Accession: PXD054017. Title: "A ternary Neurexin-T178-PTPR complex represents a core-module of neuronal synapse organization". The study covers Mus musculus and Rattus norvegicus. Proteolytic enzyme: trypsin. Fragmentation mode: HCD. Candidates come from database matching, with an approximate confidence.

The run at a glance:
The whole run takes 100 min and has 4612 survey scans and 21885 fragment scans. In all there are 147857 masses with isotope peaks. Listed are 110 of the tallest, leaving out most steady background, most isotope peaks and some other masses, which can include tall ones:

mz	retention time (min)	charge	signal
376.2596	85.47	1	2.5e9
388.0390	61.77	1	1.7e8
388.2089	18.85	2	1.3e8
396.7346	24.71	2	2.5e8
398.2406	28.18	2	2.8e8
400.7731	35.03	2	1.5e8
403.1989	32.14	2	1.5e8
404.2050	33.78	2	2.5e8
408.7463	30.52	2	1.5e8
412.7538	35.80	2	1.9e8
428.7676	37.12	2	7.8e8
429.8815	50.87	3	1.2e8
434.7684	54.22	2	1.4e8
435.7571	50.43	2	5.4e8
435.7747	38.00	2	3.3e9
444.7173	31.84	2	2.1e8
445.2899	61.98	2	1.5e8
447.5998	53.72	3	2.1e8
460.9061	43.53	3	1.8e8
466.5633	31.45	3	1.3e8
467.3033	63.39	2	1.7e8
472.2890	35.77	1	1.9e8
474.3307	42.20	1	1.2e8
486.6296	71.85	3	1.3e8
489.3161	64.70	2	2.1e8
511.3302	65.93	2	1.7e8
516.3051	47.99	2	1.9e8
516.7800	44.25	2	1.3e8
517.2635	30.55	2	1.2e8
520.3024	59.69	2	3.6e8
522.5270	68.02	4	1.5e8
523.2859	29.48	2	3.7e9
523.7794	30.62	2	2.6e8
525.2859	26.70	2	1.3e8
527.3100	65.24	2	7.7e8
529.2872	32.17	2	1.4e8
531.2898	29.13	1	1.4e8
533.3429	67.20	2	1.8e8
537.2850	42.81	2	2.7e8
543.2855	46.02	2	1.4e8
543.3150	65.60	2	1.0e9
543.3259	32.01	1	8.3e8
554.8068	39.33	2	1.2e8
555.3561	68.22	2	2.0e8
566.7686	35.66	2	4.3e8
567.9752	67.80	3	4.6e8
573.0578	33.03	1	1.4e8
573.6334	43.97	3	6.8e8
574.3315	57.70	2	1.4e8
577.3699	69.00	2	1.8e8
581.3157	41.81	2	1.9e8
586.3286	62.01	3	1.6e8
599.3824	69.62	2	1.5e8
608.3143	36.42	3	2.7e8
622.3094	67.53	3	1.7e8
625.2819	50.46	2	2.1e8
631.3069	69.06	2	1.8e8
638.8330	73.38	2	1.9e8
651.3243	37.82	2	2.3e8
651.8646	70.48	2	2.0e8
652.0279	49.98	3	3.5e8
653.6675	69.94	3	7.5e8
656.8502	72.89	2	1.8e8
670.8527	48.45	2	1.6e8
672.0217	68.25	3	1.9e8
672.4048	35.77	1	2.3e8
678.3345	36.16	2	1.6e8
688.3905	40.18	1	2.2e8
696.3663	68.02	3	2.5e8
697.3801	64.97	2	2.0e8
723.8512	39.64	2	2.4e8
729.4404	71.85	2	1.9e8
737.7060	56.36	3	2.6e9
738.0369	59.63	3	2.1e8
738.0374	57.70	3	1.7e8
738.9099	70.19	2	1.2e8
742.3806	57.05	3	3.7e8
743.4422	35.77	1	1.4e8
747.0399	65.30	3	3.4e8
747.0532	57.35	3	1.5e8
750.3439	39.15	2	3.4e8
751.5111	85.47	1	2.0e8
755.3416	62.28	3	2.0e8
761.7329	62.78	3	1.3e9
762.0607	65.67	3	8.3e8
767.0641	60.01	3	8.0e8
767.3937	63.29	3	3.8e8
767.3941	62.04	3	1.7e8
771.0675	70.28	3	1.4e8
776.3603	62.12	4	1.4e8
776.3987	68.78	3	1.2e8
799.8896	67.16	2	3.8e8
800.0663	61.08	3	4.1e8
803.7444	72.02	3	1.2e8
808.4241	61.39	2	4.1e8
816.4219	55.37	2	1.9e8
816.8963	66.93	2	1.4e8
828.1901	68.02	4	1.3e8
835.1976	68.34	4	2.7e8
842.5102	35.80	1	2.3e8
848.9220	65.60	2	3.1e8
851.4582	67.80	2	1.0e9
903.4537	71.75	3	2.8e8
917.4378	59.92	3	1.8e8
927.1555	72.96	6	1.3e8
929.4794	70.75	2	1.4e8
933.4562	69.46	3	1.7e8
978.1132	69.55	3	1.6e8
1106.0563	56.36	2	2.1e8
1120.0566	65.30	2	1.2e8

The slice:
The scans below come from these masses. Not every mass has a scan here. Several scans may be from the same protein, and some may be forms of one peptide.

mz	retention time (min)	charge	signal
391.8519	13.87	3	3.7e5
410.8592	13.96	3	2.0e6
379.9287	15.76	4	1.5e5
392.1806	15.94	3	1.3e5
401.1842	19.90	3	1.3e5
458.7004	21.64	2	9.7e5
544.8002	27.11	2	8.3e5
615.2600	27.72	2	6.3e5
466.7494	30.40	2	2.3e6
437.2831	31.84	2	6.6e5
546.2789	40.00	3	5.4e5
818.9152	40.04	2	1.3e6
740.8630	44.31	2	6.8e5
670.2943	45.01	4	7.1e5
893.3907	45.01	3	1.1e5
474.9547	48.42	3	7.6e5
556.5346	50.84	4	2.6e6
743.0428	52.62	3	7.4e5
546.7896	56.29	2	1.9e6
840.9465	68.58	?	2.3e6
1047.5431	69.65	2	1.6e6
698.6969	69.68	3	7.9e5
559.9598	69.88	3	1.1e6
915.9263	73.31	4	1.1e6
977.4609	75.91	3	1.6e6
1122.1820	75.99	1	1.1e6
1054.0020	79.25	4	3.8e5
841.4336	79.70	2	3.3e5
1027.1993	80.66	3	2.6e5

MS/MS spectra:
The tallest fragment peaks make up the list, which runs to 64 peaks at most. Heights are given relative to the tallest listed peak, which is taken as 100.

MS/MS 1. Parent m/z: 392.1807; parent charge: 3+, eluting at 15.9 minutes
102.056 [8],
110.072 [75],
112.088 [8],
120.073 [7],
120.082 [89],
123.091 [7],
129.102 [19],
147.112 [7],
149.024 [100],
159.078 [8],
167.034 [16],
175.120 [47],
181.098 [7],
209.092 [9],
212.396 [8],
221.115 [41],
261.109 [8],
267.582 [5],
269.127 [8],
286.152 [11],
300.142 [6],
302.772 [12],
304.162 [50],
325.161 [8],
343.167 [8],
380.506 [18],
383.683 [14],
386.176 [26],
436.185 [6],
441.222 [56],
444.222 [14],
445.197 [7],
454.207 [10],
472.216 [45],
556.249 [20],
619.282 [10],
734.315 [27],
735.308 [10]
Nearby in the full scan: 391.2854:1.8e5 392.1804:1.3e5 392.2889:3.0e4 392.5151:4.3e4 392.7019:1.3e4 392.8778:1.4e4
Fragment matches:
ion	m/z
y1 +R	175.120
y2 +E	304.162
y3 +H	441.222
y3++	221.115
y4 +N[Deamidated]	556.249
y7++ +GEF	445.197
b2 +ER	286.152
b3 +G	343.167
b4 +E	472.216
b5 +F	619.282
b6 +N[Deamidated]	734.315
b7++ +H	436.185
b2-NH3	269.127
b3-H2O	325.161
b4-H2O	454.207
a1	102.056
a4	444.222
precursor-H2O+++	386.176
Imm-H	110.072
Imm-R-NH3	112.088
Imm-F	120.082
Peptide call: ERGEFN[Deamidated]HER (prob. 99%)
Source protein: Sodium/potassium-transporting ATPase subunit beta-1 (Atp1b1, P07340, Rattus norvegicus)

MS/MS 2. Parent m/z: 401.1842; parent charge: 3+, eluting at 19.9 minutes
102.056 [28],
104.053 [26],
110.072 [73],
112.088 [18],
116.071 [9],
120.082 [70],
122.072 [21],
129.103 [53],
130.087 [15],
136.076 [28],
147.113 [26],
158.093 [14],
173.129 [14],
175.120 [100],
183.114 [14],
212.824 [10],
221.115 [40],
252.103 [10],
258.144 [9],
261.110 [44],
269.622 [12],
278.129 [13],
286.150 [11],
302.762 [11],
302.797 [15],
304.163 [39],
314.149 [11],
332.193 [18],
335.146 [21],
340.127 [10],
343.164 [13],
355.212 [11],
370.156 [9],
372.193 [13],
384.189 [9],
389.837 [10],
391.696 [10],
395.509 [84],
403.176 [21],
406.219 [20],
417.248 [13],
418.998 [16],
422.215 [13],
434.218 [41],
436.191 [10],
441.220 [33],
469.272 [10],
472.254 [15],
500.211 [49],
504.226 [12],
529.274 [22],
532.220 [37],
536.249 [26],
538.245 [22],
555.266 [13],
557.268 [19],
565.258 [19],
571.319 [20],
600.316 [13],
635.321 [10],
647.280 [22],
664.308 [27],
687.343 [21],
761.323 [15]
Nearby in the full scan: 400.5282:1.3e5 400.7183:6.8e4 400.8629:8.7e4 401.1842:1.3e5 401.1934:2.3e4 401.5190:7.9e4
Against scan 1, this peptide measures about 27.01 Da heavier. Shared peaks include scan 1's y1, y2, y3 and y3++. Shifted by that mass: that scan's b6 to 761.323.
Fragment matches:
ion	m/z
y1 +R	175.120
y2 +E	304.163
y3 +H	441.220
y3++	221.115
y4 +N	555.266
b2 +[Formyl]-ER	314.149
b4 +GE	500.211
b5 +F	647.280
b6 +N	761.323
y1-NH3	158.093
y4-NH3	538.245
y4-NH3++	269.622
y7-NH3++	436.191
a2	286.150
precursor-NH3+++	395.509
Imm-E	102.056
Imm-H	110.072
Imm-R-NH3	112.088
Imm-F	120.082
Peptide call: [Formyl]-ERGEFNHER (prob. 60%)
Source protein: Sodium/potassium-transporting ATPase subunit beta-1 (Atp1b1, P07340, Rattus norvegicus), if the peptide is right

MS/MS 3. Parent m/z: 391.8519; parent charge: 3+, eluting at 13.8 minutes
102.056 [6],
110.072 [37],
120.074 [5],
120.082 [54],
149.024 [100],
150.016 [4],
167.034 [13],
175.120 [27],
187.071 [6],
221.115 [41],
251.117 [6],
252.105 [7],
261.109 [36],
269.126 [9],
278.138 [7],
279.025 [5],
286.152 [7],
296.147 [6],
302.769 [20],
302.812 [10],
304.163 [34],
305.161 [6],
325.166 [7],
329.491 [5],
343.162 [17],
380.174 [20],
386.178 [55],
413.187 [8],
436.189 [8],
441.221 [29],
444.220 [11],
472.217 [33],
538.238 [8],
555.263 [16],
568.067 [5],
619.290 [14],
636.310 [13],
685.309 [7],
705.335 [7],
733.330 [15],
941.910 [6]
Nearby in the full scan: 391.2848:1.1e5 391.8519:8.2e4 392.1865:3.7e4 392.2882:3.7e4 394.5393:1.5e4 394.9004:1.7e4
Compared with scan 1, the neutral mass is about 0.99 Da lighter. Recurring here: that scan's b2, b4, b5, y1, y2, y3 and y3++. Moved by the same mass: scan 1's b6 to 733.330, y4 to 555.263.
Fragment matches:
ion	m/z
y1 +R	175.120
y2 +E	304.163
y3 +H	441.221
y3++	221.115
y4 +N	555.263
y4++	278.138
b2 +ER	286.152
b4 +GE	472.217
b5 +F	619.290
b6 +N	733.330
y4-NH3	538.238
y5-NH3	685.309
y5-NH3++	343.162
y7-NH3++	436.189
b2-NH3	269.126
b3-H2O	325.166
a1	102.056
a4	444.220
a6	705.335
precursor-NH3+++	386.178
int. GE	187.071
Imm-H	110.072
Imm-F	120.082
Peptide call: ERGEFNHER (prob. 99%)
Source protein: Sodium/potassium-transporting ATPase subunit beta-1 (Atp1b1, P07340, Rattus norvegicus)

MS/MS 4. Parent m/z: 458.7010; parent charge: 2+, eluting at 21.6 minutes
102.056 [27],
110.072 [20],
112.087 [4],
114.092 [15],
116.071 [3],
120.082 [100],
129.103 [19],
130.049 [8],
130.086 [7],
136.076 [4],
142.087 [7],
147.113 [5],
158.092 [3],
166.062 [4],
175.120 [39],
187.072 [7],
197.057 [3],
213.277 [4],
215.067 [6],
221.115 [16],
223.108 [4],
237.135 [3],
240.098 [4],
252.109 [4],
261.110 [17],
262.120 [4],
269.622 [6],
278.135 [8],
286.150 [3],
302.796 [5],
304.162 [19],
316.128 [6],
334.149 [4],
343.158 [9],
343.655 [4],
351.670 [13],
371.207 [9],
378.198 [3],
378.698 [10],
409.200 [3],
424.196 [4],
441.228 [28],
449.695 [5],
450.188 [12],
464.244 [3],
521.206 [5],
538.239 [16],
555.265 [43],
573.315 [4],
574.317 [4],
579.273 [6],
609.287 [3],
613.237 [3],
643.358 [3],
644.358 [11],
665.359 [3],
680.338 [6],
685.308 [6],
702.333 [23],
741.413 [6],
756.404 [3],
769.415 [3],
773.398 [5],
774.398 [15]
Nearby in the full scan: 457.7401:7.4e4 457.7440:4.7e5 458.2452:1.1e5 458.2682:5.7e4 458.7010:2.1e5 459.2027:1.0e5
Relative to scan 3, the neutral mass is about 257.15 Da lighter. Recurring here: that scan's y1, y2, y4 and y4++. Shifted by that mass: scan 3's b4 to 215.067 (b2 here).
Fragment matches:
ion	m/z
y1 +R	175.120
y2 +E	304.162
y4 +NH	555.265
y4++	278.135
y5 +F	702.333
y5++	351.670
b2 +[Formyl]-GE	215.067
b5 +FNH	613.237
y1-NH3	158.092
y2-H2O	286.150
y3-NH3	424.196
y4-NH3	538.239
y4-NH3++	269.622
y5-NH3	685.308
y5-NH3++	343.158
b2-H2O	197.057
a2	187.072
precursor-H2O++	449.695
precursor-NH3++	450.188
int. NH	252.109
int. FN	262.120
Imm-E	102.056
Imm-H	110.072
Imm-R-NH3	112.087
Imm-F	120.082
Peptide call: [Formyl]-GEFNHER (prob. 90%)
Source protein: Sodium/potassium-transporting ATPase subunit beta-1 (Atp1b1, P07340, Rattus norvegicus)

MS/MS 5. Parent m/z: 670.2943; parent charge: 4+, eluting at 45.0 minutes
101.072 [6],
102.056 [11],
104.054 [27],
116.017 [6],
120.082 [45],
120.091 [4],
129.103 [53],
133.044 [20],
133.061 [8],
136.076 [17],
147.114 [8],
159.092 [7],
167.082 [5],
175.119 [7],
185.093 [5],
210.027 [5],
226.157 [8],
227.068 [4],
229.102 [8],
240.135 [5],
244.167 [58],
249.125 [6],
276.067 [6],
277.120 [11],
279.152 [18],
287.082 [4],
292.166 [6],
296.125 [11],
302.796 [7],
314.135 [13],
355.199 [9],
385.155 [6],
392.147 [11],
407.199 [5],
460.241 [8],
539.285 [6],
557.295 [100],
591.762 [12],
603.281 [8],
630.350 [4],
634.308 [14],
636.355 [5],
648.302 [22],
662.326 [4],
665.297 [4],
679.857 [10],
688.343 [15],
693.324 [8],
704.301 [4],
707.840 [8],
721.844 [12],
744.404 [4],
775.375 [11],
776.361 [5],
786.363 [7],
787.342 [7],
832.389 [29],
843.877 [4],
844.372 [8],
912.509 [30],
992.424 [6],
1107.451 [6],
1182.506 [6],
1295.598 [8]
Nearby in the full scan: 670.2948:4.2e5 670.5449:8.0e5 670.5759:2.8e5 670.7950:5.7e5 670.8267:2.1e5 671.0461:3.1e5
Fragment matches:
ion	m/z
y1 +K	147.114
y2 +P	244.167
y4 +SE	460.241
y5 +P	557.295
y5++	279.152
y6 +M	688.343
y7 +S	775.375
y8 +G	832.389
y9 +C[Carbamidomethyl]	992.424
y10 +D	1107.451
b2 +YK	292.166
b3 +D	407.199
b6 +SAQ	693.324
b10	1182.506
b10++	591.762
b11 +I	1295.598
b11++	648.302
b12++ +F	721.844
b13++ +E	786.363
b14++ +D	843.877
y1-H2O	129.103
y2-H2O	226.157
y3-H2O	355.199
y5-H2O	539.285
int. PS-H2O	167.082
int. PS	185.093
int. MP	229.102
int. FE-CO	249.125
int. DC[Carbamidomethyl]	276.067
int. FE	277.120
int. PSE-H2O	296.125
int. PSE	314.135
int. FED	392.147
Imm-Q	101.072
Imm-E	102.056
Imm-M	104.054
Imm-F	120.082
Imm-C(cam)	133.044
Imm-Y	136.076
b14++ isotope	844.372
Peptide call: YKDSAQKDDMIFEDC[Carbamidomethyl]GSMPSEPK (prob. 99%)
Source protein: Sodium/potassium-transporting ATPase subunit beta-1 (Atp1b1, P07340, Rattus norvegicus)

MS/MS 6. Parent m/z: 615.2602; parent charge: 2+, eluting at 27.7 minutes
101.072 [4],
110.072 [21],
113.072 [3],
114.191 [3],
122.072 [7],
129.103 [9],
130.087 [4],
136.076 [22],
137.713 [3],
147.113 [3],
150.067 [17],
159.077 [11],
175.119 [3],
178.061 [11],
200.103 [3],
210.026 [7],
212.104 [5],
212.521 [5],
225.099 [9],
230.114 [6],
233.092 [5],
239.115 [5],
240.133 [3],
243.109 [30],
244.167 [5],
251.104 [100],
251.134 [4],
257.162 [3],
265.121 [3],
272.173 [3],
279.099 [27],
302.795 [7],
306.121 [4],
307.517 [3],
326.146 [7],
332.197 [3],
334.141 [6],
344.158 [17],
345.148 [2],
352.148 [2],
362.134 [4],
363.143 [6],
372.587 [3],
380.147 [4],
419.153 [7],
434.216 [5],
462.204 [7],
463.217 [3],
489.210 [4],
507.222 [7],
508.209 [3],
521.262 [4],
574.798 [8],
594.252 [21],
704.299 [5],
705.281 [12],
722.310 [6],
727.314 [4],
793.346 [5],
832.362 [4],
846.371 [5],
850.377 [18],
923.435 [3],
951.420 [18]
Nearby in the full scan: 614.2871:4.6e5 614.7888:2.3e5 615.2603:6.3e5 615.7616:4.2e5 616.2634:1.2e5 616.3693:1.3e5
Fragment matches:
ion	m/z
y2 +HS	243.109
y3 +T	344.158
y4 +Y	507.222
y5 +S	594.252
y6 +Q	722.310
y7 +A	793.346
y8 +G	850.377
y9 +T	951.420
b2 +DY	279.099
b3 +T	380.147
b5 +GA	508.209
y2-H2O	225.099
y3-H2O	326.146
y4-H2O	489.210
y6-H2O	704.299
y8-H2O	832.362
b3-H2O	362.134
b4-H2O	419.153
b7-H2O	705.281
a2	251.104
a3	352.148
int. TG	159.077
int. AQ	200.103
int. TGA-H2O	212.104
int. TGA	230.114
int. TH	239.115
int. YT	265.121
Imm-Q	101.072
Imm-H	110.072
Imm-Y	136.076
Peptide call: DYTGAQSYTHS (prob. 99%)
Source protein: Myelin protein zero-like 1 (Mpzl1, A0A8I6A952, Rattus norvegicus)

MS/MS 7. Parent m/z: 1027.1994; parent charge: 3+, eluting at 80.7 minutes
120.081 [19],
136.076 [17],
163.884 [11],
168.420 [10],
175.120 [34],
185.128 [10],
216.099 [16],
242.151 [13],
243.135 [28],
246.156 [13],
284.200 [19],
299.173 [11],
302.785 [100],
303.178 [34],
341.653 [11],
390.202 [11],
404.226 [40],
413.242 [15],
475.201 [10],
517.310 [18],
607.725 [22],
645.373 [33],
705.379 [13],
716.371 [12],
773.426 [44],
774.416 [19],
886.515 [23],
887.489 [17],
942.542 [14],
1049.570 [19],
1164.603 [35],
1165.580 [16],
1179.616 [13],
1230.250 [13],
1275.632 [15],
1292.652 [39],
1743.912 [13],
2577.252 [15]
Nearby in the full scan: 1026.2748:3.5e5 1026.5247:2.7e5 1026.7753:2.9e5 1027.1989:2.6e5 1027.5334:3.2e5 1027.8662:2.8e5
Fragment matches:
ion	m/z
y1 +R	175.120
y2 +A	246.156
y3 +G	303.178
y4 +T	404.226
y5 +L	517.310
y6 +Q	645.373
y7 +Q	773.426
y8 +L	886.515
y9 +Y	1049.570
y10 +D	1164.603
y11 +Q	1292.652
b3 +GLL	284.200
b4 +E	413.242
b7 +FVD	774.416
b8 +I	887.489
y11-NH3	1275.632
int. AI	185.128
int. TN	216.099
int. IQ	242.151
int. LE	243.135
int. NAI	299.173
int. LEF	390.202
Imm-F	120.081
Imm-Y	136.076
Peptide call: GLLEFVDITATNNTNAIQDYLQQLTGAR (prob. 99%)
Source protein: Glutaredoxin-1 (Glrx, Q9ESH6, Rattus norvegicus)

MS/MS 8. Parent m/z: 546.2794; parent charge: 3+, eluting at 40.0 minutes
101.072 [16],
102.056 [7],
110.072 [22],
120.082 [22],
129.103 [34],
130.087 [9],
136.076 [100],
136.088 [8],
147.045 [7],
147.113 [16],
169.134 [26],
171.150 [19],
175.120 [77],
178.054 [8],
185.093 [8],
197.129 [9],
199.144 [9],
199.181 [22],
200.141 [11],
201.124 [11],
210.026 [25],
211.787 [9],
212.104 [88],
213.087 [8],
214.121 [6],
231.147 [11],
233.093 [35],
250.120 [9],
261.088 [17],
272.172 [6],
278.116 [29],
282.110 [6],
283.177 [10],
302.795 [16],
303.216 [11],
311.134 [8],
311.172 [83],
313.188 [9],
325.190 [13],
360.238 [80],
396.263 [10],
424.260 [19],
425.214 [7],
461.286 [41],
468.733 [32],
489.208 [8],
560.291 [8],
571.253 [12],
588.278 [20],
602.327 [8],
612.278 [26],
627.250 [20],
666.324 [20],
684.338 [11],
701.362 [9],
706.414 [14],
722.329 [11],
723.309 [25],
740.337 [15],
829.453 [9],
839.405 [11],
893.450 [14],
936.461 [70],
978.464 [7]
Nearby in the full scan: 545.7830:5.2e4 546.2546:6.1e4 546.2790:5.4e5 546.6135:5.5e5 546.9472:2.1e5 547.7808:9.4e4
Fragment matches:
ion	m/z
y1 +R	175.120
y2 +K	303.216
y3 +G	360.238
y4 +T	461.286
y4++	231.147
y5 +C[Trioxidation]	612.278
y6 +Q	740.337
y7 +V	839.405
y8 +P	936.461
y8++	468.733
b2 +YN	278.116
b4 +PN	489.208
b5 +V	588.278
b6 +L	701.362
y6-H2O	722.329
y6-NH3	723.309
b2-NH3	261.088
b5-NH3	571.253
b6-NH3	684.338
a2	250.120
int. PV-CO	169.134
int. PV	197.129
int. NP	212.104
int. NV	214.121
int. PNV	311.172
int. PVQ	325.190
int. PNVL	424.260
int. NPNV	425.214
Imm-Q	101.072
Imm-Y	136.076
Peptide call: YNPNVLPVQC[Trioxidation]TGKR (prob. 90%)
Source protein: Sodium/potassium-transporting ATPase subunit beta-1 (Atp1b1, P07340, Rattus norvegicus)

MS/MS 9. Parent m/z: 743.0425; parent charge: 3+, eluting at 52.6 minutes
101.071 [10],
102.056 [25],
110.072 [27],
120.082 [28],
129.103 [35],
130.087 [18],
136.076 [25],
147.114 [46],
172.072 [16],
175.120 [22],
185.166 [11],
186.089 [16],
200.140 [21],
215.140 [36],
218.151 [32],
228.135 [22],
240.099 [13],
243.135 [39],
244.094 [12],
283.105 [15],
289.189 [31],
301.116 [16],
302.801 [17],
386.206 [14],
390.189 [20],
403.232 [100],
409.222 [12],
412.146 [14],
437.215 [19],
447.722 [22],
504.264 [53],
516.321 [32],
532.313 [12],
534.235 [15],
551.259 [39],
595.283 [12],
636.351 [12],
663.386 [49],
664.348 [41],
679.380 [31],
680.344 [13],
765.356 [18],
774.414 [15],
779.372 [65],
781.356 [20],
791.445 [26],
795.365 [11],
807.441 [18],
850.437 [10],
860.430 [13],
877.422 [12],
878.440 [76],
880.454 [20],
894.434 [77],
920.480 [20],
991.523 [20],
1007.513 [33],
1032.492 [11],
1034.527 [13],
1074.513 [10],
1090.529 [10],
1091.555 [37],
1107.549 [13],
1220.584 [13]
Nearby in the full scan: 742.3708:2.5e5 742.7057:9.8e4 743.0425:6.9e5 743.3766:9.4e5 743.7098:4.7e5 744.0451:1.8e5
Fragment matches: none
Peptide call: not identified

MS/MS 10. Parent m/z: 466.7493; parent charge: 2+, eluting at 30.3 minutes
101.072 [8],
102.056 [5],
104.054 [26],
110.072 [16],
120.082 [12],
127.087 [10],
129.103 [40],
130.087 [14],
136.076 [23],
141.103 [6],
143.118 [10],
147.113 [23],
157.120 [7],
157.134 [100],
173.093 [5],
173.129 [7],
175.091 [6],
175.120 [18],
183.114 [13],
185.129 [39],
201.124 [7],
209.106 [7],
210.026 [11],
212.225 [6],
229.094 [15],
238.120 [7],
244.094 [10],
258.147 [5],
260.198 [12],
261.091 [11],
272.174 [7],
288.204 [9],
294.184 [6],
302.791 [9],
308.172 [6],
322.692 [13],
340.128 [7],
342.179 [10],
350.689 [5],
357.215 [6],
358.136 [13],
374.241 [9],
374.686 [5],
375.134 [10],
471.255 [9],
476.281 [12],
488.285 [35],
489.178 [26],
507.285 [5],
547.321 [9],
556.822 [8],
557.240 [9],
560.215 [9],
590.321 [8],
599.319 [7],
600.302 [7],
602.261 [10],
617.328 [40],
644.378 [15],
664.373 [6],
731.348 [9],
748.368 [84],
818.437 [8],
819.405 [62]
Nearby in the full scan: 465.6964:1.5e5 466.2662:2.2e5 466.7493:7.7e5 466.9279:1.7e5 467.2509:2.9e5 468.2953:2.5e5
Fragment matches:
ion	m/z
y1 +K	147.113
y2 +I	260.198
y3 +N	374.241
y4 +N	488.285
y5 +E	617.328
y6 +M	748.368
y6++	374.686
y7 +A	819.405
b2 +LA	185.129
y1-H2O	129.103
y1-NH3	130.087
y3-NH3	357.215
y4-NH3	471.255
y5-H2O	599.319
y5-NH3	600.302
y6-NH3	731.348
a2	157.134
int. NN	229.094
int. EN	244.094
int. ME	261.091
int. ENN-H2O	340.128
int. NNI	342.179
int. ENN	358.136
int. MEN	375.134
int. MENN	489.178
Imm-E	102.056
Imm-M	104.054
Peptide call: LAMENNIK (prob. 99%)
Source protein: Lipoamide acyltransferase component of branched-chain alpha-keto acid dehydrogenase complex, mitochondrial (Dbt, P53395, Mus musculus)

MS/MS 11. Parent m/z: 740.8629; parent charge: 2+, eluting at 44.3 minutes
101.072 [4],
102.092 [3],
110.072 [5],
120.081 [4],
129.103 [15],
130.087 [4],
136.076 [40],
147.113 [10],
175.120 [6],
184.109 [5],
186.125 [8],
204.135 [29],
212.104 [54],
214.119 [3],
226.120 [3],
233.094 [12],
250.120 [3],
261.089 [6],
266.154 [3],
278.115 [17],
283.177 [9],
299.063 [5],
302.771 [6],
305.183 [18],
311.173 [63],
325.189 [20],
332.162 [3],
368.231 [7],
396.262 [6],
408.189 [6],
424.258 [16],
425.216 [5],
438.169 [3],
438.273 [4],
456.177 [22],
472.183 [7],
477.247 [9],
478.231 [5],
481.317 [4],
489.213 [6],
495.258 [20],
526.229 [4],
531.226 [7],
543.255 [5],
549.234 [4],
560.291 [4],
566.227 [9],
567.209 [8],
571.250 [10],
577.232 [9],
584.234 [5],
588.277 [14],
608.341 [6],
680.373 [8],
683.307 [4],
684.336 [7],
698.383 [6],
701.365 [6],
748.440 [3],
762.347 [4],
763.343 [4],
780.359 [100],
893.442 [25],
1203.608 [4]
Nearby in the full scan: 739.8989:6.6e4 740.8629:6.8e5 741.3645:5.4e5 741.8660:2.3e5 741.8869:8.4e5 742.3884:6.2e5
Against scan 8, this peptide measures about 156.11 Da lighter. Recurring here: scan 8's b2, b4, b5 and b6. Moved by the same mass: scan 8's y2 to 147.113 (y1 here), y3 to 204.135 (y2 here), y4 to 305.183 (y3 here), y5 to 456.177 (y4 here), y6 to 584.234 (y5 here).
Fragment matches:
ion	m/z
y1 +K	147.113
y2 +G	204.135
y3 +T	305.183
y4 +C[Trioxidation]	456.177
y5 +Q	584.234
y6 +V	683.307
y7 +P	780.359
y8 +L	893.442
y11 +PNV	1203.608
b2 +YN	278.115
b4 +PN	489.213
b5 +V	588.277
b6 +L	701.365
y1-H2O	129.103
y1-NH3	130.087
y2-H2O	186.125
y4-H2O	438.169
y5-H2O	566.227
y5-NH3	567.209
y7-H2O	762.347
b2-NH3	261.089
b4-NH3	472.183
b5-NH3	571.250
b6-NH3	684.336
a2	250.120
int. NP-CO	184.109
int. NP	212.104
int. NV	214.119
int. PNV	311.173
int. PVQ	325.189
int. PNVL	424.258
int. NPNV	425.216
int. LPVQ	438.273
int. PVQC[Trioxidation]T	577.232
Imm-Q	101.072
Imm-Y	136.076
Peptide call: YNPNVLPVQC[Trioxidation]TGK (prob. 90%)
Source protein: Sodium/potassium-transporting ATPase subunit beta-1 (Atp1b1, P07340, Rattus norvegicus)

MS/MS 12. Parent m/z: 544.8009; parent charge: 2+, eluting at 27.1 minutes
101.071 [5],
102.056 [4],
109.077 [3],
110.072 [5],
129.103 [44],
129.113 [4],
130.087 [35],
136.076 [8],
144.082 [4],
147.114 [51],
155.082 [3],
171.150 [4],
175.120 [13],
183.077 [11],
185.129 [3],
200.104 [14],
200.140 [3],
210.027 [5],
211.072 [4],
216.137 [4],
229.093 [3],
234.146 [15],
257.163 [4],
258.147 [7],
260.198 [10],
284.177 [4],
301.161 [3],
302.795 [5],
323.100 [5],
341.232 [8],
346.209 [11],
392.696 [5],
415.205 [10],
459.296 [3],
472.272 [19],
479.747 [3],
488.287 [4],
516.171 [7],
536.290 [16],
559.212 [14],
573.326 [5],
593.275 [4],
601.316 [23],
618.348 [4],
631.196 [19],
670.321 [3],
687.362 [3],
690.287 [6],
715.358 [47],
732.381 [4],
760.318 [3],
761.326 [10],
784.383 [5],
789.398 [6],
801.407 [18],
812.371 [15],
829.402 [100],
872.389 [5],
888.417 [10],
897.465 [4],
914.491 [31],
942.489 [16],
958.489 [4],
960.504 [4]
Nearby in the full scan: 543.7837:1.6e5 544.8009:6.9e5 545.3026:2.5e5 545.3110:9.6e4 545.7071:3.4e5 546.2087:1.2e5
Relative to scan 10, this peptide measures about 156.10 Da heavier. Shared peaks include that scan's y1, y2 and y4. Shifted by that mass: that scan's b2 to 341.232 (b3 here).
Fragment matches:
ion	m/z
y1 +K	147.114
y2 +I	260.198
y4 +NN	488.287
b3 +RLA	341.232
b4 +M	472.272
b5 +E	601.316
b5++	301.161
b6 +N	715.358
b7 +N	829.402
b7++	415.205
b8 +I	942.489
y1-H2O	129.103
y1-NH3	130.087
b7-NH3	812.371
a1	129.113
a6	687.362
a7	801.407
a8	914.491
precursor-NH3++	536.290
int. LA	185.129
int. NN	229.093
Imm-E	102.056
Peptide call: RLAMENNIK (prob. 99%)
Source protein: Lipoamide acyltransferase component of branched-chain alpha-keto acid dehydrogenase complex, mitochondrial (Dbt, P53395, Mus musculus)

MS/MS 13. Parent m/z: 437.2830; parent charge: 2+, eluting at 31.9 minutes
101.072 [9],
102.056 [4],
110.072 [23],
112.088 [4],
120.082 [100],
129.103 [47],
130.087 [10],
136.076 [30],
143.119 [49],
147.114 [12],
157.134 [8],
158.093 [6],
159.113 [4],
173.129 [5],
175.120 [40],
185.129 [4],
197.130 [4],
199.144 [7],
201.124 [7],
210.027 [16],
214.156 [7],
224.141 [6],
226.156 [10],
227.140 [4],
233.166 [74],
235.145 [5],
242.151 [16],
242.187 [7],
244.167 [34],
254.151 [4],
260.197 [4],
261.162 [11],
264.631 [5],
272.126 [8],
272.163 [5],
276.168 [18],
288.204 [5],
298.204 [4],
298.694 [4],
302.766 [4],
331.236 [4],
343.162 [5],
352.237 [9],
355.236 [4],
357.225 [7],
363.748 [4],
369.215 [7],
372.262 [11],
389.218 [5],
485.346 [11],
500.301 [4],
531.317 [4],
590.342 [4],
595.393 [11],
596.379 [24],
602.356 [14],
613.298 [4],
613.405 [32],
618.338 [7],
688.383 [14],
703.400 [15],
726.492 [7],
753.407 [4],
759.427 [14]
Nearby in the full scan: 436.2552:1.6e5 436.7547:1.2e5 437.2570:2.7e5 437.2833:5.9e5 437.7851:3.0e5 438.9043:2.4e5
Fragment matches:
ion	m/z
y1 +K	147.114
y2 +P	244.167
y3 +K	372.262
y4 +L	485.346
y5 +Q	613.405
y6 +I	726.492
y6++	363.748
b2 +FI	261.162
b3 +Q	389.218
y1-H2O	129.103
y1-NH3	130.087
y2-H2O	226.156
y2-NH3	227.140
y3-NH3	355.236
y5-NH3	596.379
y5-NH3++	298.694
a2	233.166
int. IQ-CO	214.156
int. IQ	242.151
int. LK	242.187
Imm-Q	101.072
Imm-F	120.082
Peptide call: FIQLKPK (prob. 99%)
Source protein: Transmembrane protein 150C (Tmem150c, Q8C8S3, Mus musculus)

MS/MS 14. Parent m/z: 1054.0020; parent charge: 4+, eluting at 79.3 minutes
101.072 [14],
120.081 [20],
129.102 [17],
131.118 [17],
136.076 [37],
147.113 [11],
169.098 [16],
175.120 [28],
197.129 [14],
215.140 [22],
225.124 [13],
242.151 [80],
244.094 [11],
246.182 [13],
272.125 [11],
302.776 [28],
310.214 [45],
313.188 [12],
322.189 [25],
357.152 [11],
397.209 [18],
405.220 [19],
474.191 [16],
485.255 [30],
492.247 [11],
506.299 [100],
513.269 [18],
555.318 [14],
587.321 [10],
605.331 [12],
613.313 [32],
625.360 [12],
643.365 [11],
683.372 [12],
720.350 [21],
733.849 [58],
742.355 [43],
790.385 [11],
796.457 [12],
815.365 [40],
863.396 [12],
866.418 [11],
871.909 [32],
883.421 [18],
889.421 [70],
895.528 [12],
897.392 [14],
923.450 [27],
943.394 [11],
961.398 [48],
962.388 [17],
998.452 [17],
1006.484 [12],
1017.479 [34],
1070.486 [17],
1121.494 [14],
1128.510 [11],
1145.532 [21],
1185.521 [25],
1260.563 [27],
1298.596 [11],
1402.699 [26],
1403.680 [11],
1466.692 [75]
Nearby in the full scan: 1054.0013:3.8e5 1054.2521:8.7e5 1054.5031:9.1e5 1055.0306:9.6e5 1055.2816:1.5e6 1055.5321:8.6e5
Fragment matches:
ion	m/z
y1 +R	175.120
y2 +F	322.189
y3 +Y	485.255
y4 +Q	613.313
y5 +E	742.355
y6 +F	889.421
y7 +Q	1017.479
y8 +Q	1145.532
y9 +D	1260.563
b2 +LT	215.140
b6	643.365
y8-NH3	1128.510
b2-H2O	197.129
b3-H2O	310.214
b6-H2O	625.360
int. GDA	244.094
Imm-Q	101.072
Imm-F	120.081
Imm-Y	136.076
Peptide call: LTIVDTPGFGDAVNNFEC[Carbamidomethyl]WKPITDYVDQQFEQYFR (prob. 90%)
Source protein: Septin-5 (Septin5, Q9JJM9, Rattus norvegicus)
Probably mixed in: LQYSLDYDFQNNQLLVGIIQAAELPALDM[Oxidation]GGTSDPYVK/4 at m/z 1054.78, with y1 147.113, b2 242.151, y2 246.182, b4 492.247, y4 506.299, b5 605.331, b7 883.421, y9 923.450, b8 998.452, y10 1070.486, y11 1185.521, y12 1298.596, y14 1466.692

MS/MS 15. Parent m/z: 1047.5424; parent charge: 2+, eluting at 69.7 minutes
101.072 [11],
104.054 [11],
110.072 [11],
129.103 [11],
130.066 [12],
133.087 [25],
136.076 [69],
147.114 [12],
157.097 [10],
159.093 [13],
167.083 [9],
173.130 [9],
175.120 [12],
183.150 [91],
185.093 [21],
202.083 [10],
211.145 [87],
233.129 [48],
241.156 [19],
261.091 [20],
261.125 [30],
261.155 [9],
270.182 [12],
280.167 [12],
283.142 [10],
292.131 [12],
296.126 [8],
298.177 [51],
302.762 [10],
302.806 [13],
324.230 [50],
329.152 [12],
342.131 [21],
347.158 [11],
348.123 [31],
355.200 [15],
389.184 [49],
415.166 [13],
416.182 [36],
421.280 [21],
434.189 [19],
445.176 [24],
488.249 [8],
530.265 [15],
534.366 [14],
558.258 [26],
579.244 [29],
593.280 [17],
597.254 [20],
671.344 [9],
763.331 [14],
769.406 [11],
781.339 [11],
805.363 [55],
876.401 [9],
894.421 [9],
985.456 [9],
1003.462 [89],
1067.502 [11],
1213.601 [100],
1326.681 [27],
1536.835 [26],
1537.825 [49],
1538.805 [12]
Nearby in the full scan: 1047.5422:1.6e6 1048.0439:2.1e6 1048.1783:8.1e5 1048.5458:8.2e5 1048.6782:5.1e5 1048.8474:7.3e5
Fragment matches:
ion	m/z
y1 +K	147.114
y5	593.280
y7 +PD	805.363
y9 +PT	1003.462
y11 +PL	1213.601
y12 +L	1326.681
y14 +PI	1536.835
b2 +ME	261.091
b3 +S	348.123
b4 +P	445.176
b5 +I	558.258
y1-H2O	129.103
y9-H2O	985.456
a5	530.265
int. SPI-H2O	280.167
int. SPI	298.177
int. IPI	324.230
int. PIPI	421.280
int. PIPIL	534.366
Imm-M	104.054
Peptide call: MESPIPILPLPTPDSETEK (prob. 99%)
Source protein: Septin-5 (Septin5, Q9JJM9, Rattus norvegicus)

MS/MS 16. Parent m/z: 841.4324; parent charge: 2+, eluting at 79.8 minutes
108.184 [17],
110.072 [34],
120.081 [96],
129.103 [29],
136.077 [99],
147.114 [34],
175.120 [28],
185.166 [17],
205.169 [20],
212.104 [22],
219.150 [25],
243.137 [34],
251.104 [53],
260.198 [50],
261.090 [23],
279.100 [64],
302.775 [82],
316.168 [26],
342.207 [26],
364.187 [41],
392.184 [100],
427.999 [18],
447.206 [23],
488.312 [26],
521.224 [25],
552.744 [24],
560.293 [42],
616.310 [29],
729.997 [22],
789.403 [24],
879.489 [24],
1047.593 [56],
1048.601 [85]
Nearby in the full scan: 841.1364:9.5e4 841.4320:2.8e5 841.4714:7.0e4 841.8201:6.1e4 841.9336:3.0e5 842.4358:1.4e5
Fragment matches:
ion	m/z
y1 +K	147.114
y2 +L	260.198
y4 +LD	488.312
y7 +FML	879.489
y9 +PA	1047.593
b2 +[Formyl]-SY	279.100
b3 +L	392.184
b4 +E	521.224
y1-H2O	129.103
b2-H2O	261.090
a2	251.104
a3	364.187
int. NP	212.104
int. LE	243.137
int. PAF	316.168
int. PAFM	447.206
int. PAFML	560.293
Imm-F	120.081
Imm-Y	136.077
Peptide call: [Formyl]-SYLENPAFMLLDLK (prob. 85%)
Source protein: Lipoamide acyltransferase component of branched-chain alpha-keto acid dehydrogenase complex, mitochondrial (Dbt, P53395, Mus musculus)

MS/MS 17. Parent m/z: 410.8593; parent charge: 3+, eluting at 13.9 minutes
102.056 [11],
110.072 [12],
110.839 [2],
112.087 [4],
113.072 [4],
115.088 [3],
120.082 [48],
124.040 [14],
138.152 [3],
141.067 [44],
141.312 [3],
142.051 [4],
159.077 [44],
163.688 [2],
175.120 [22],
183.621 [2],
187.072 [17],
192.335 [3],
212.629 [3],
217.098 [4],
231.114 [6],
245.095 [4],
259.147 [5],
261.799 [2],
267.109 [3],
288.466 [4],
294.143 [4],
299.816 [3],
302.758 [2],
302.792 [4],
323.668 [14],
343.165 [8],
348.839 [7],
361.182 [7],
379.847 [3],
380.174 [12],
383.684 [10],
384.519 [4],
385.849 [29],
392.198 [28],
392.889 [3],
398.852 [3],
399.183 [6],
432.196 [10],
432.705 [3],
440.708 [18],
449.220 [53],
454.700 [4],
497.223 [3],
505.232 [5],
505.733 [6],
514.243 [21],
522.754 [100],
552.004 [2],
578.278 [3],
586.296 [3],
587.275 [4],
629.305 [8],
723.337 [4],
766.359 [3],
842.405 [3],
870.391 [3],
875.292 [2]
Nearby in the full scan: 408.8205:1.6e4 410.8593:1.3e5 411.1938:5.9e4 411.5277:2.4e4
Fragment matches:
ion	m/z
y1 +R	175.120
y3 +GE	361.182
y4++ +R	259.147
y5++ +E	323.668
y6++ +H	392.198
y7++ +N	449.220
y7+++	299.816
y8++ +F	522.754
y8+++	348.839
y9++ +E	587.275
b2 +GE	187.072
b7	870.391
y5-NH3	629.305
y6-NH3	766.359
y6-NH3++	383.684
y7-NH3++	440.708
y8-NH3++	514.243
a2	159.077
int. HE	267.109
Imm-E	102.056
Imm-H	110.072
Imm-R-NH3	112.087
Imm-F	120.082
Peptide call: GEFNHERGER (prob. 99%)
Source protein: Sodium/potassium-transporting ATPase subunit beta-1 (Atp1b1, P07340, Rattus norvegicus)

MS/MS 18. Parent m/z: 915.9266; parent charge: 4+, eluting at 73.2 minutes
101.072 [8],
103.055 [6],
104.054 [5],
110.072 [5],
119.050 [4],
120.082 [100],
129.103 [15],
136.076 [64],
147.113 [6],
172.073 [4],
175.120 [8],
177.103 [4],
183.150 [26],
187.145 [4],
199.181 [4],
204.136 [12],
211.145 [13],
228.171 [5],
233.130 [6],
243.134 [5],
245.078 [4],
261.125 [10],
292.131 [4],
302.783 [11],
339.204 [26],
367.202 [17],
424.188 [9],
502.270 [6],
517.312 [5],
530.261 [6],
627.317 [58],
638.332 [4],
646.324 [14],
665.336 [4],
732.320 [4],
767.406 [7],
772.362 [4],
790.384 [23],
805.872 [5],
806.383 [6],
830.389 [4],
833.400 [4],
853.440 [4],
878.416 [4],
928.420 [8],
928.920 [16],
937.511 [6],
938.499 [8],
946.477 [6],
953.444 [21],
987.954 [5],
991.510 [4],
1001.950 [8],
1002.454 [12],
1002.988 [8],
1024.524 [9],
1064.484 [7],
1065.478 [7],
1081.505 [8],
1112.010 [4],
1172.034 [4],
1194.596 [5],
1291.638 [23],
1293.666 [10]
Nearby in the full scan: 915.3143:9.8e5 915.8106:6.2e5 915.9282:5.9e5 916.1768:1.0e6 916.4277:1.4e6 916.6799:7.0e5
Fragment matches:
ion	m/z
y1 +K	147.113
y2 +G	204.136
y3 +Y	367.202
y4 +Y	530.261
y5 +P	627.317
y6 +Y	790.384
y7 +Y	953.444
y8 +Q	1081.505
y9 +L	1194.596
y10 +P	1291.638
y10++	646.324
b2 +DE	245.078
b7	830.389
b14++	805.872
b17++ +MGG	928.420
b18++ +F	1001.950
y1-H2O	129.103
y8-NH3	1064.484
int. GN	172.073
int. PL-CO	183.150
int. PL	211.145
int. KV	228.171
int. YP-CO	233.130
int. IE	243.134
int. YP	261.125
int. QY	292.131
int. PLQ	339.204
int. YYP	424.188
int. PLQY	502.270
int. PLQYY	665.336
Imm-Q	101.072
Imm-M	104.054
Imm-F	120.082
Imm-Y	136.076
b17++ isotope	928.920
b18++ isotope	1002.454
Peptide call: DEDKDKVGNIEYFGMGGFYGFPLQYYPYYGK (prob. 99%)
Source protein: Sodium/potassium-transporting ATPase subunit beta-1 (Atp1b1, P07340, Rattus norvegicus)

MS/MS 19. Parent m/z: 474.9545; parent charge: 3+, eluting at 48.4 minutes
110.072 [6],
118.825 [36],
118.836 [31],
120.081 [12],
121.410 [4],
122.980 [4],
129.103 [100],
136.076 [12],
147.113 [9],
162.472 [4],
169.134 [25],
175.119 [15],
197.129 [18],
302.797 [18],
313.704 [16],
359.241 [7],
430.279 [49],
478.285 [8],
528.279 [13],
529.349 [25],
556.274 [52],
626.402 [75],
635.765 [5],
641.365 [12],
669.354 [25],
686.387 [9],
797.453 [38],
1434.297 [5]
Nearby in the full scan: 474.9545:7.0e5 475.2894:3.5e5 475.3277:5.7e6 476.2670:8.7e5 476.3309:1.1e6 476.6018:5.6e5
Fragment matches:
ion	m/z
y1 +R	175.119
y3 +LA	359.241
y4 +A	430.279
y5 +V	529.349
y6 +P	626.402
y6++	313.704
b4	556.274
b5 +L	669.354
b6 +K	797.453
a4	528.279
a5	641.365
int. PV-CO	169.134
int. PV	197.129
Peptide call: [Formyl]-LREELKPVALAR (prob. 65%); LREELK[Formyl]PVALAR (prob. 20%)
Positional isomers that this scan does not fully resolve.
Source protein: Lipoamide acyltransferase component of branched-chain alpha-keto acid dehydrogenase complex, mitochondrial (Dbt, P53395, Mus musculus)

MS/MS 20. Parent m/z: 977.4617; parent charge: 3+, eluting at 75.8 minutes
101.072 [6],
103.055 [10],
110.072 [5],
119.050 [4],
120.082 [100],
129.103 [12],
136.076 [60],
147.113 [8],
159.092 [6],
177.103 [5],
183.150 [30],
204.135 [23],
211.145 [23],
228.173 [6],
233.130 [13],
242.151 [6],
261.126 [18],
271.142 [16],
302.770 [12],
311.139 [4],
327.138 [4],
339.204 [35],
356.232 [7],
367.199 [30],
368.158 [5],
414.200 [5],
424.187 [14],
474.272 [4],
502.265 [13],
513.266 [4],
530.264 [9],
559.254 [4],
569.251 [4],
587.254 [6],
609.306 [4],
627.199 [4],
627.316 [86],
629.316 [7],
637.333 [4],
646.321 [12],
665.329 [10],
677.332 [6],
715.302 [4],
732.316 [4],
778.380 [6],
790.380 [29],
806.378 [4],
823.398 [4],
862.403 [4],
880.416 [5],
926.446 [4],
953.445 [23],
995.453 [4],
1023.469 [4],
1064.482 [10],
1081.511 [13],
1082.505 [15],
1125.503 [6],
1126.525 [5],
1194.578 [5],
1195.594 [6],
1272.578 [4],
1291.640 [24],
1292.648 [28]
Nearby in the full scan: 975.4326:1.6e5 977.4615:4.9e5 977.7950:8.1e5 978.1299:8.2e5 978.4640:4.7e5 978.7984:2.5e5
Against scan 18, this peptide measures about 730.31 Da lighter. Shared peaks include scan 18's y4, y5, y6, y7, y8, y9, y10 and y10++.
Fragment matches:
ion	m/z
y1 +K	147.113
y2 +G	204.135
y3 +Y	367.199
y4 +Y	530.264
y5 +P	627.316
y6 +Y	790.380
y7 +Y	953.445
y8 +Q	1081.511
y9 +L	1194.578
y10 +P	1291.640
y10++	646.321
b3 +VGN	271.142
b5 +IE	513.266
b7 +YF	823.398
b8 +G	880.416
b11 +MGG	1125.503
b12 +F	1272.578
y8-NH3	1064.482
b7-NH3	806.378
b8-H2O	862.403
a2	129.103
int. PL-CO	183.150
int. PL	211.145
int. YP-CO	233.130
int. LQ	242.151
int. YP	261.126
int. YF	311.139
int. PLQ	339.204
int. GNIE	414.200
int. YYP	424.187
int. PLQY	502.265
int. YYPY	587.254
int. PLQYY	665.329
Imm-Q	101.072
Imm-F	120.082
Imm-Y	136.076
y8 isotope	1082.505
y10 isotope	1292.648
Peptide call: VGNIEYFGMGGFYGFPLQYYPYYGK (prob. 99%)
Source protein: Sodium/potassium-transporting ATPase subunit beta-1 (Atp1b1, P07340, Rattus norvegicus)

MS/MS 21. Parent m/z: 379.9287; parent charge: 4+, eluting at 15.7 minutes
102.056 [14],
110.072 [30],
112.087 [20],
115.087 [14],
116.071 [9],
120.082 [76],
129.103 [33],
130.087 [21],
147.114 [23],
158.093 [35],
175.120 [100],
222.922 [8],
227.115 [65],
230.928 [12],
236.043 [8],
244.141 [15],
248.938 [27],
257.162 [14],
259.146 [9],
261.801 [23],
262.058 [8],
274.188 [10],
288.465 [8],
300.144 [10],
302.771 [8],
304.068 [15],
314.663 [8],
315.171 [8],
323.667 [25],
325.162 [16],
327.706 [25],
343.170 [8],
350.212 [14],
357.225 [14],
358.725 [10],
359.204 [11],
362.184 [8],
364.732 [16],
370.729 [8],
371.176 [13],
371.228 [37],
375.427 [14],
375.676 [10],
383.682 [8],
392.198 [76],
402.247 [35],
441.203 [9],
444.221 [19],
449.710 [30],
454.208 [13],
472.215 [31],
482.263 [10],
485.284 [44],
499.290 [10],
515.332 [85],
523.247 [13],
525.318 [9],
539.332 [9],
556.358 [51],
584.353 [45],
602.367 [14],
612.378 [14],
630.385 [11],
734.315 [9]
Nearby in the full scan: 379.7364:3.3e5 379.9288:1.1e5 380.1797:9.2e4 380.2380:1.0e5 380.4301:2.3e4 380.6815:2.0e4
Compared with scan 1, the neutral mass is about 342.17 Da heavier. Recurring here: that scan's b3, b4, b6 and y1. Shifted by that mass, divided by the ion's charge: that scan's y3++ to 392.198 (y6++ here).
Fragment matches:
ion	m/z
y1 +R	175.120
y4++ +RGE	259.146
y5++ +E	323.667
y6++ +H	392.198
y6+++	261.801
y7++ +N[Deamidated]	449.710
y7+++	300.144
y8++ +F	523.247
b3 +ERG	343.170
b4 +E	472.215
b6 +FN[Deamidated]	734.315
y1-NH3	158.093
y5-H2O++	314.663
y6-NH3++	383.682
y7-NH3++	441.203
b3-H2O	325.162
b4-H2O	454.208
a1	102.056
a4	444.221
precursor-H2O++++	375.427
precursor-NH3++++	375.676
Imm-H	110.072
Imm-R-NH3	112.087
Imm-F	120.082
Peptide call: ERGEFN[Deamidated]HERGER (prob. 99%)
Source protein: Sodium/potassium-transporting ATPase subunit beta-1 (Atp1b1, P07340, Rattus norvegicus)

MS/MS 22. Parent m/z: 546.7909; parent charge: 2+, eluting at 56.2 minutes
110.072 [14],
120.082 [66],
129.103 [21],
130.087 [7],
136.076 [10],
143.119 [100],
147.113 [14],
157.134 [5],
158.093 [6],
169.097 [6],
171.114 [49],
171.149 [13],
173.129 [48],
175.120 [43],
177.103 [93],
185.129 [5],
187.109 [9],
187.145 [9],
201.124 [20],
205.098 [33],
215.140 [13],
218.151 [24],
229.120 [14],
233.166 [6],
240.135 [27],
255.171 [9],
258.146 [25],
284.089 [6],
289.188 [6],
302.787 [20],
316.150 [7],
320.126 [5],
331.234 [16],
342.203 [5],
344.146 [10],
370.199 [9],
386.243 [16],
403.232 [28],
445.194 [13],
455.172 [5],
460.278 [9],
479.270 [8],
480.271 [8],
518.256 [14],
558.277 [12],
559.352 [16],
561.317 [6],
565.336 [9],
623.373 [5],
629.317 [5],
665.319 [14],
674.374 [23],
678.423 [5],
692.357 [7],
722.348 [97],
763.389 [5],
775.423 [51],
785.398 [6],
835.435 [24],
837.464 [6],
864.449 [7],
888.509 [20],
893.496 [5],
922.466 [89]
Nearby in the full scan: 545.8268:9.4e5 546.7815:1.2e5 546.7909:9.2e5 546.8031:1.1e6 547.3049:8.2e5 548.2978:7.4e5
Fragment matches:
ion	m/z
y1 +R	175.120
y3 +LD	403.232
y4 +D	518.256
y6 +GF	722.348
y7 +L	835.435
y8 +S	922.466
b2 +AV	171.114
b3 +S	258.146
y1-NH3	158.093
b3-H2O	240.135
a2	143.119
int. VS-H2O	169.097
int. SL-CO	173.129
int. GF-CO	177.103
int. VS	187.109
int. SL	201.124
int. GF	205.098
int. DL	229.120
int. GFD	320.126
int. DLD	344.146
Imm-F	120.082
Peptide call: AVSLGFDLDR (prob. 99%)
Source protein: Protein-serine O-palmitoleoyltransferase porcupine (Porcn, Q9JJJ7, Mus musculus)

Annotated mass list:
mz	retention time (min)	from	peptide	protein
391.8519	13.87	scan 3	ERGEFNHER	Atp1b1
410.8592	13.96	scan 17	GEFNHERGER	Atp1b1
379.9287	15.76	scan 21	ERGEFN[Deamidated]HERGER	Atp1b1
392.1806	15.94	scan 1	ERGEFN[Deamidated]HER	Atp1b1
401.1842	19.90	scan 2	[Formyl]-ERGEFNHER (uncertain)	Atp1b1, if the peptide is right
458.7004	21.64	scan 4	[Formyl]-GEFNHER	Atp1b1
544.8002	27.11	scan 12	RLAMENNIK	Dbt
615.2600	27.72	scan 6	DYTGAQSYTHS	Mpzl1
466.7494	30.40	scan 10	LAMENNIK	Dbt
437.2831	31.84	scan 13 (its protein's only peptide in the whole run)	FIQLKPK	Tmem150c (rests on one peptide)
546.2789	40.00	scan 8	YNPNVLPVQC[Trioxidation]TGKR	Atp1b1
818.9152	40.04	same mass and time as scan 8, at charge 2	YNPNVLPVQC[Trioxidation]TGKR	Atp1b1
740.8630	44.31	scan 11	YNPNVLPVQC[Trioxidation]TGK	Atp1b1
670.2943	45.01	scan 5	YKDSAQKDDMIFEDC[Carbamidomethyl]GSMPSEPK	Atp1b1
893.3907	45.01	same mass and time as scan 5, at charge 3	YKDSAQKDDMIFEDC[Carbamidomethyl]GSMPSEPK	Atp1b1
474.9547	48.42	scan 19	[Formyl]-LREELKPVALAR (site uncertain)	Dbt
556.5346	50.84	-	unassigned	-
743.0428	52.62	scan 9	unassigned	-
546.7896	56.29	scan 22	AVSLGFDLDR	Porcn
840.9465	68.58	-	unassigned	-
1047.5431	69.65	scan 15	MESPIPILPLPTPDSETEK	Septin5
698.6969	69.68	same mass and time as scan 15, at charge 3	MESPIPILPLPTPDSETEK	Septin5
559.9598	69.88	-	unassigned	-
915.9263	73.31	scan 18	DEDKDKVGNIEYFGMGGFYGFPLQYYPYYGK	Atp1b1
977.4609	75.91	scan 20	VGNIEYFGMGGFYGFPLQYYPYYGK	Atp1b1
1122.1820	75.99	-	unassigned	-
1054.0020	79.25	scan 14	LTIVDTPGFGDAVNNFEC[Carbamidomethyl]WKPITDYVDQQFEQYFR	Septin5
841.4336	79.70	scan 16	[Formyl]-SYLENPAFMLLDLK	Dbt
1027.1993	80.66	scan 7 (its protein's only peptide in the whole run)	GLLEFVDITATNNTNAIQDYLQQLTGAR	Glrx (rests on one peptide)

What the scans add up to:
- Scans 1, 3, 4, 5, 8, 11, 17, 18, 20 and 21: 9 peptides of Sodium/potassium-transporting ATPase subunit beta-1 (Atp1b1, P07340, Rattus norvegicus). These scans cover residues 112-146 and 205-249 of its 304 residues. Scan 2 may belong here too.
- Scans 10, 12, 16 and 19: 4 peptides of Lipoamide acyltransferase component of branched-chain alpha-keto acid dehydrogenase complex, mitochondrial (Dbt, P53395, Mus musculus). These scans cover residues 179-187, 290-301 and 469-482 of its 482 residues.
- Scans 14 and 15: 2 peptides of Septin-5 (Septin5, Q9JJM9, Rattus norvegicus). These scans cover residues 104-138 and 325-343 of its 369 residues.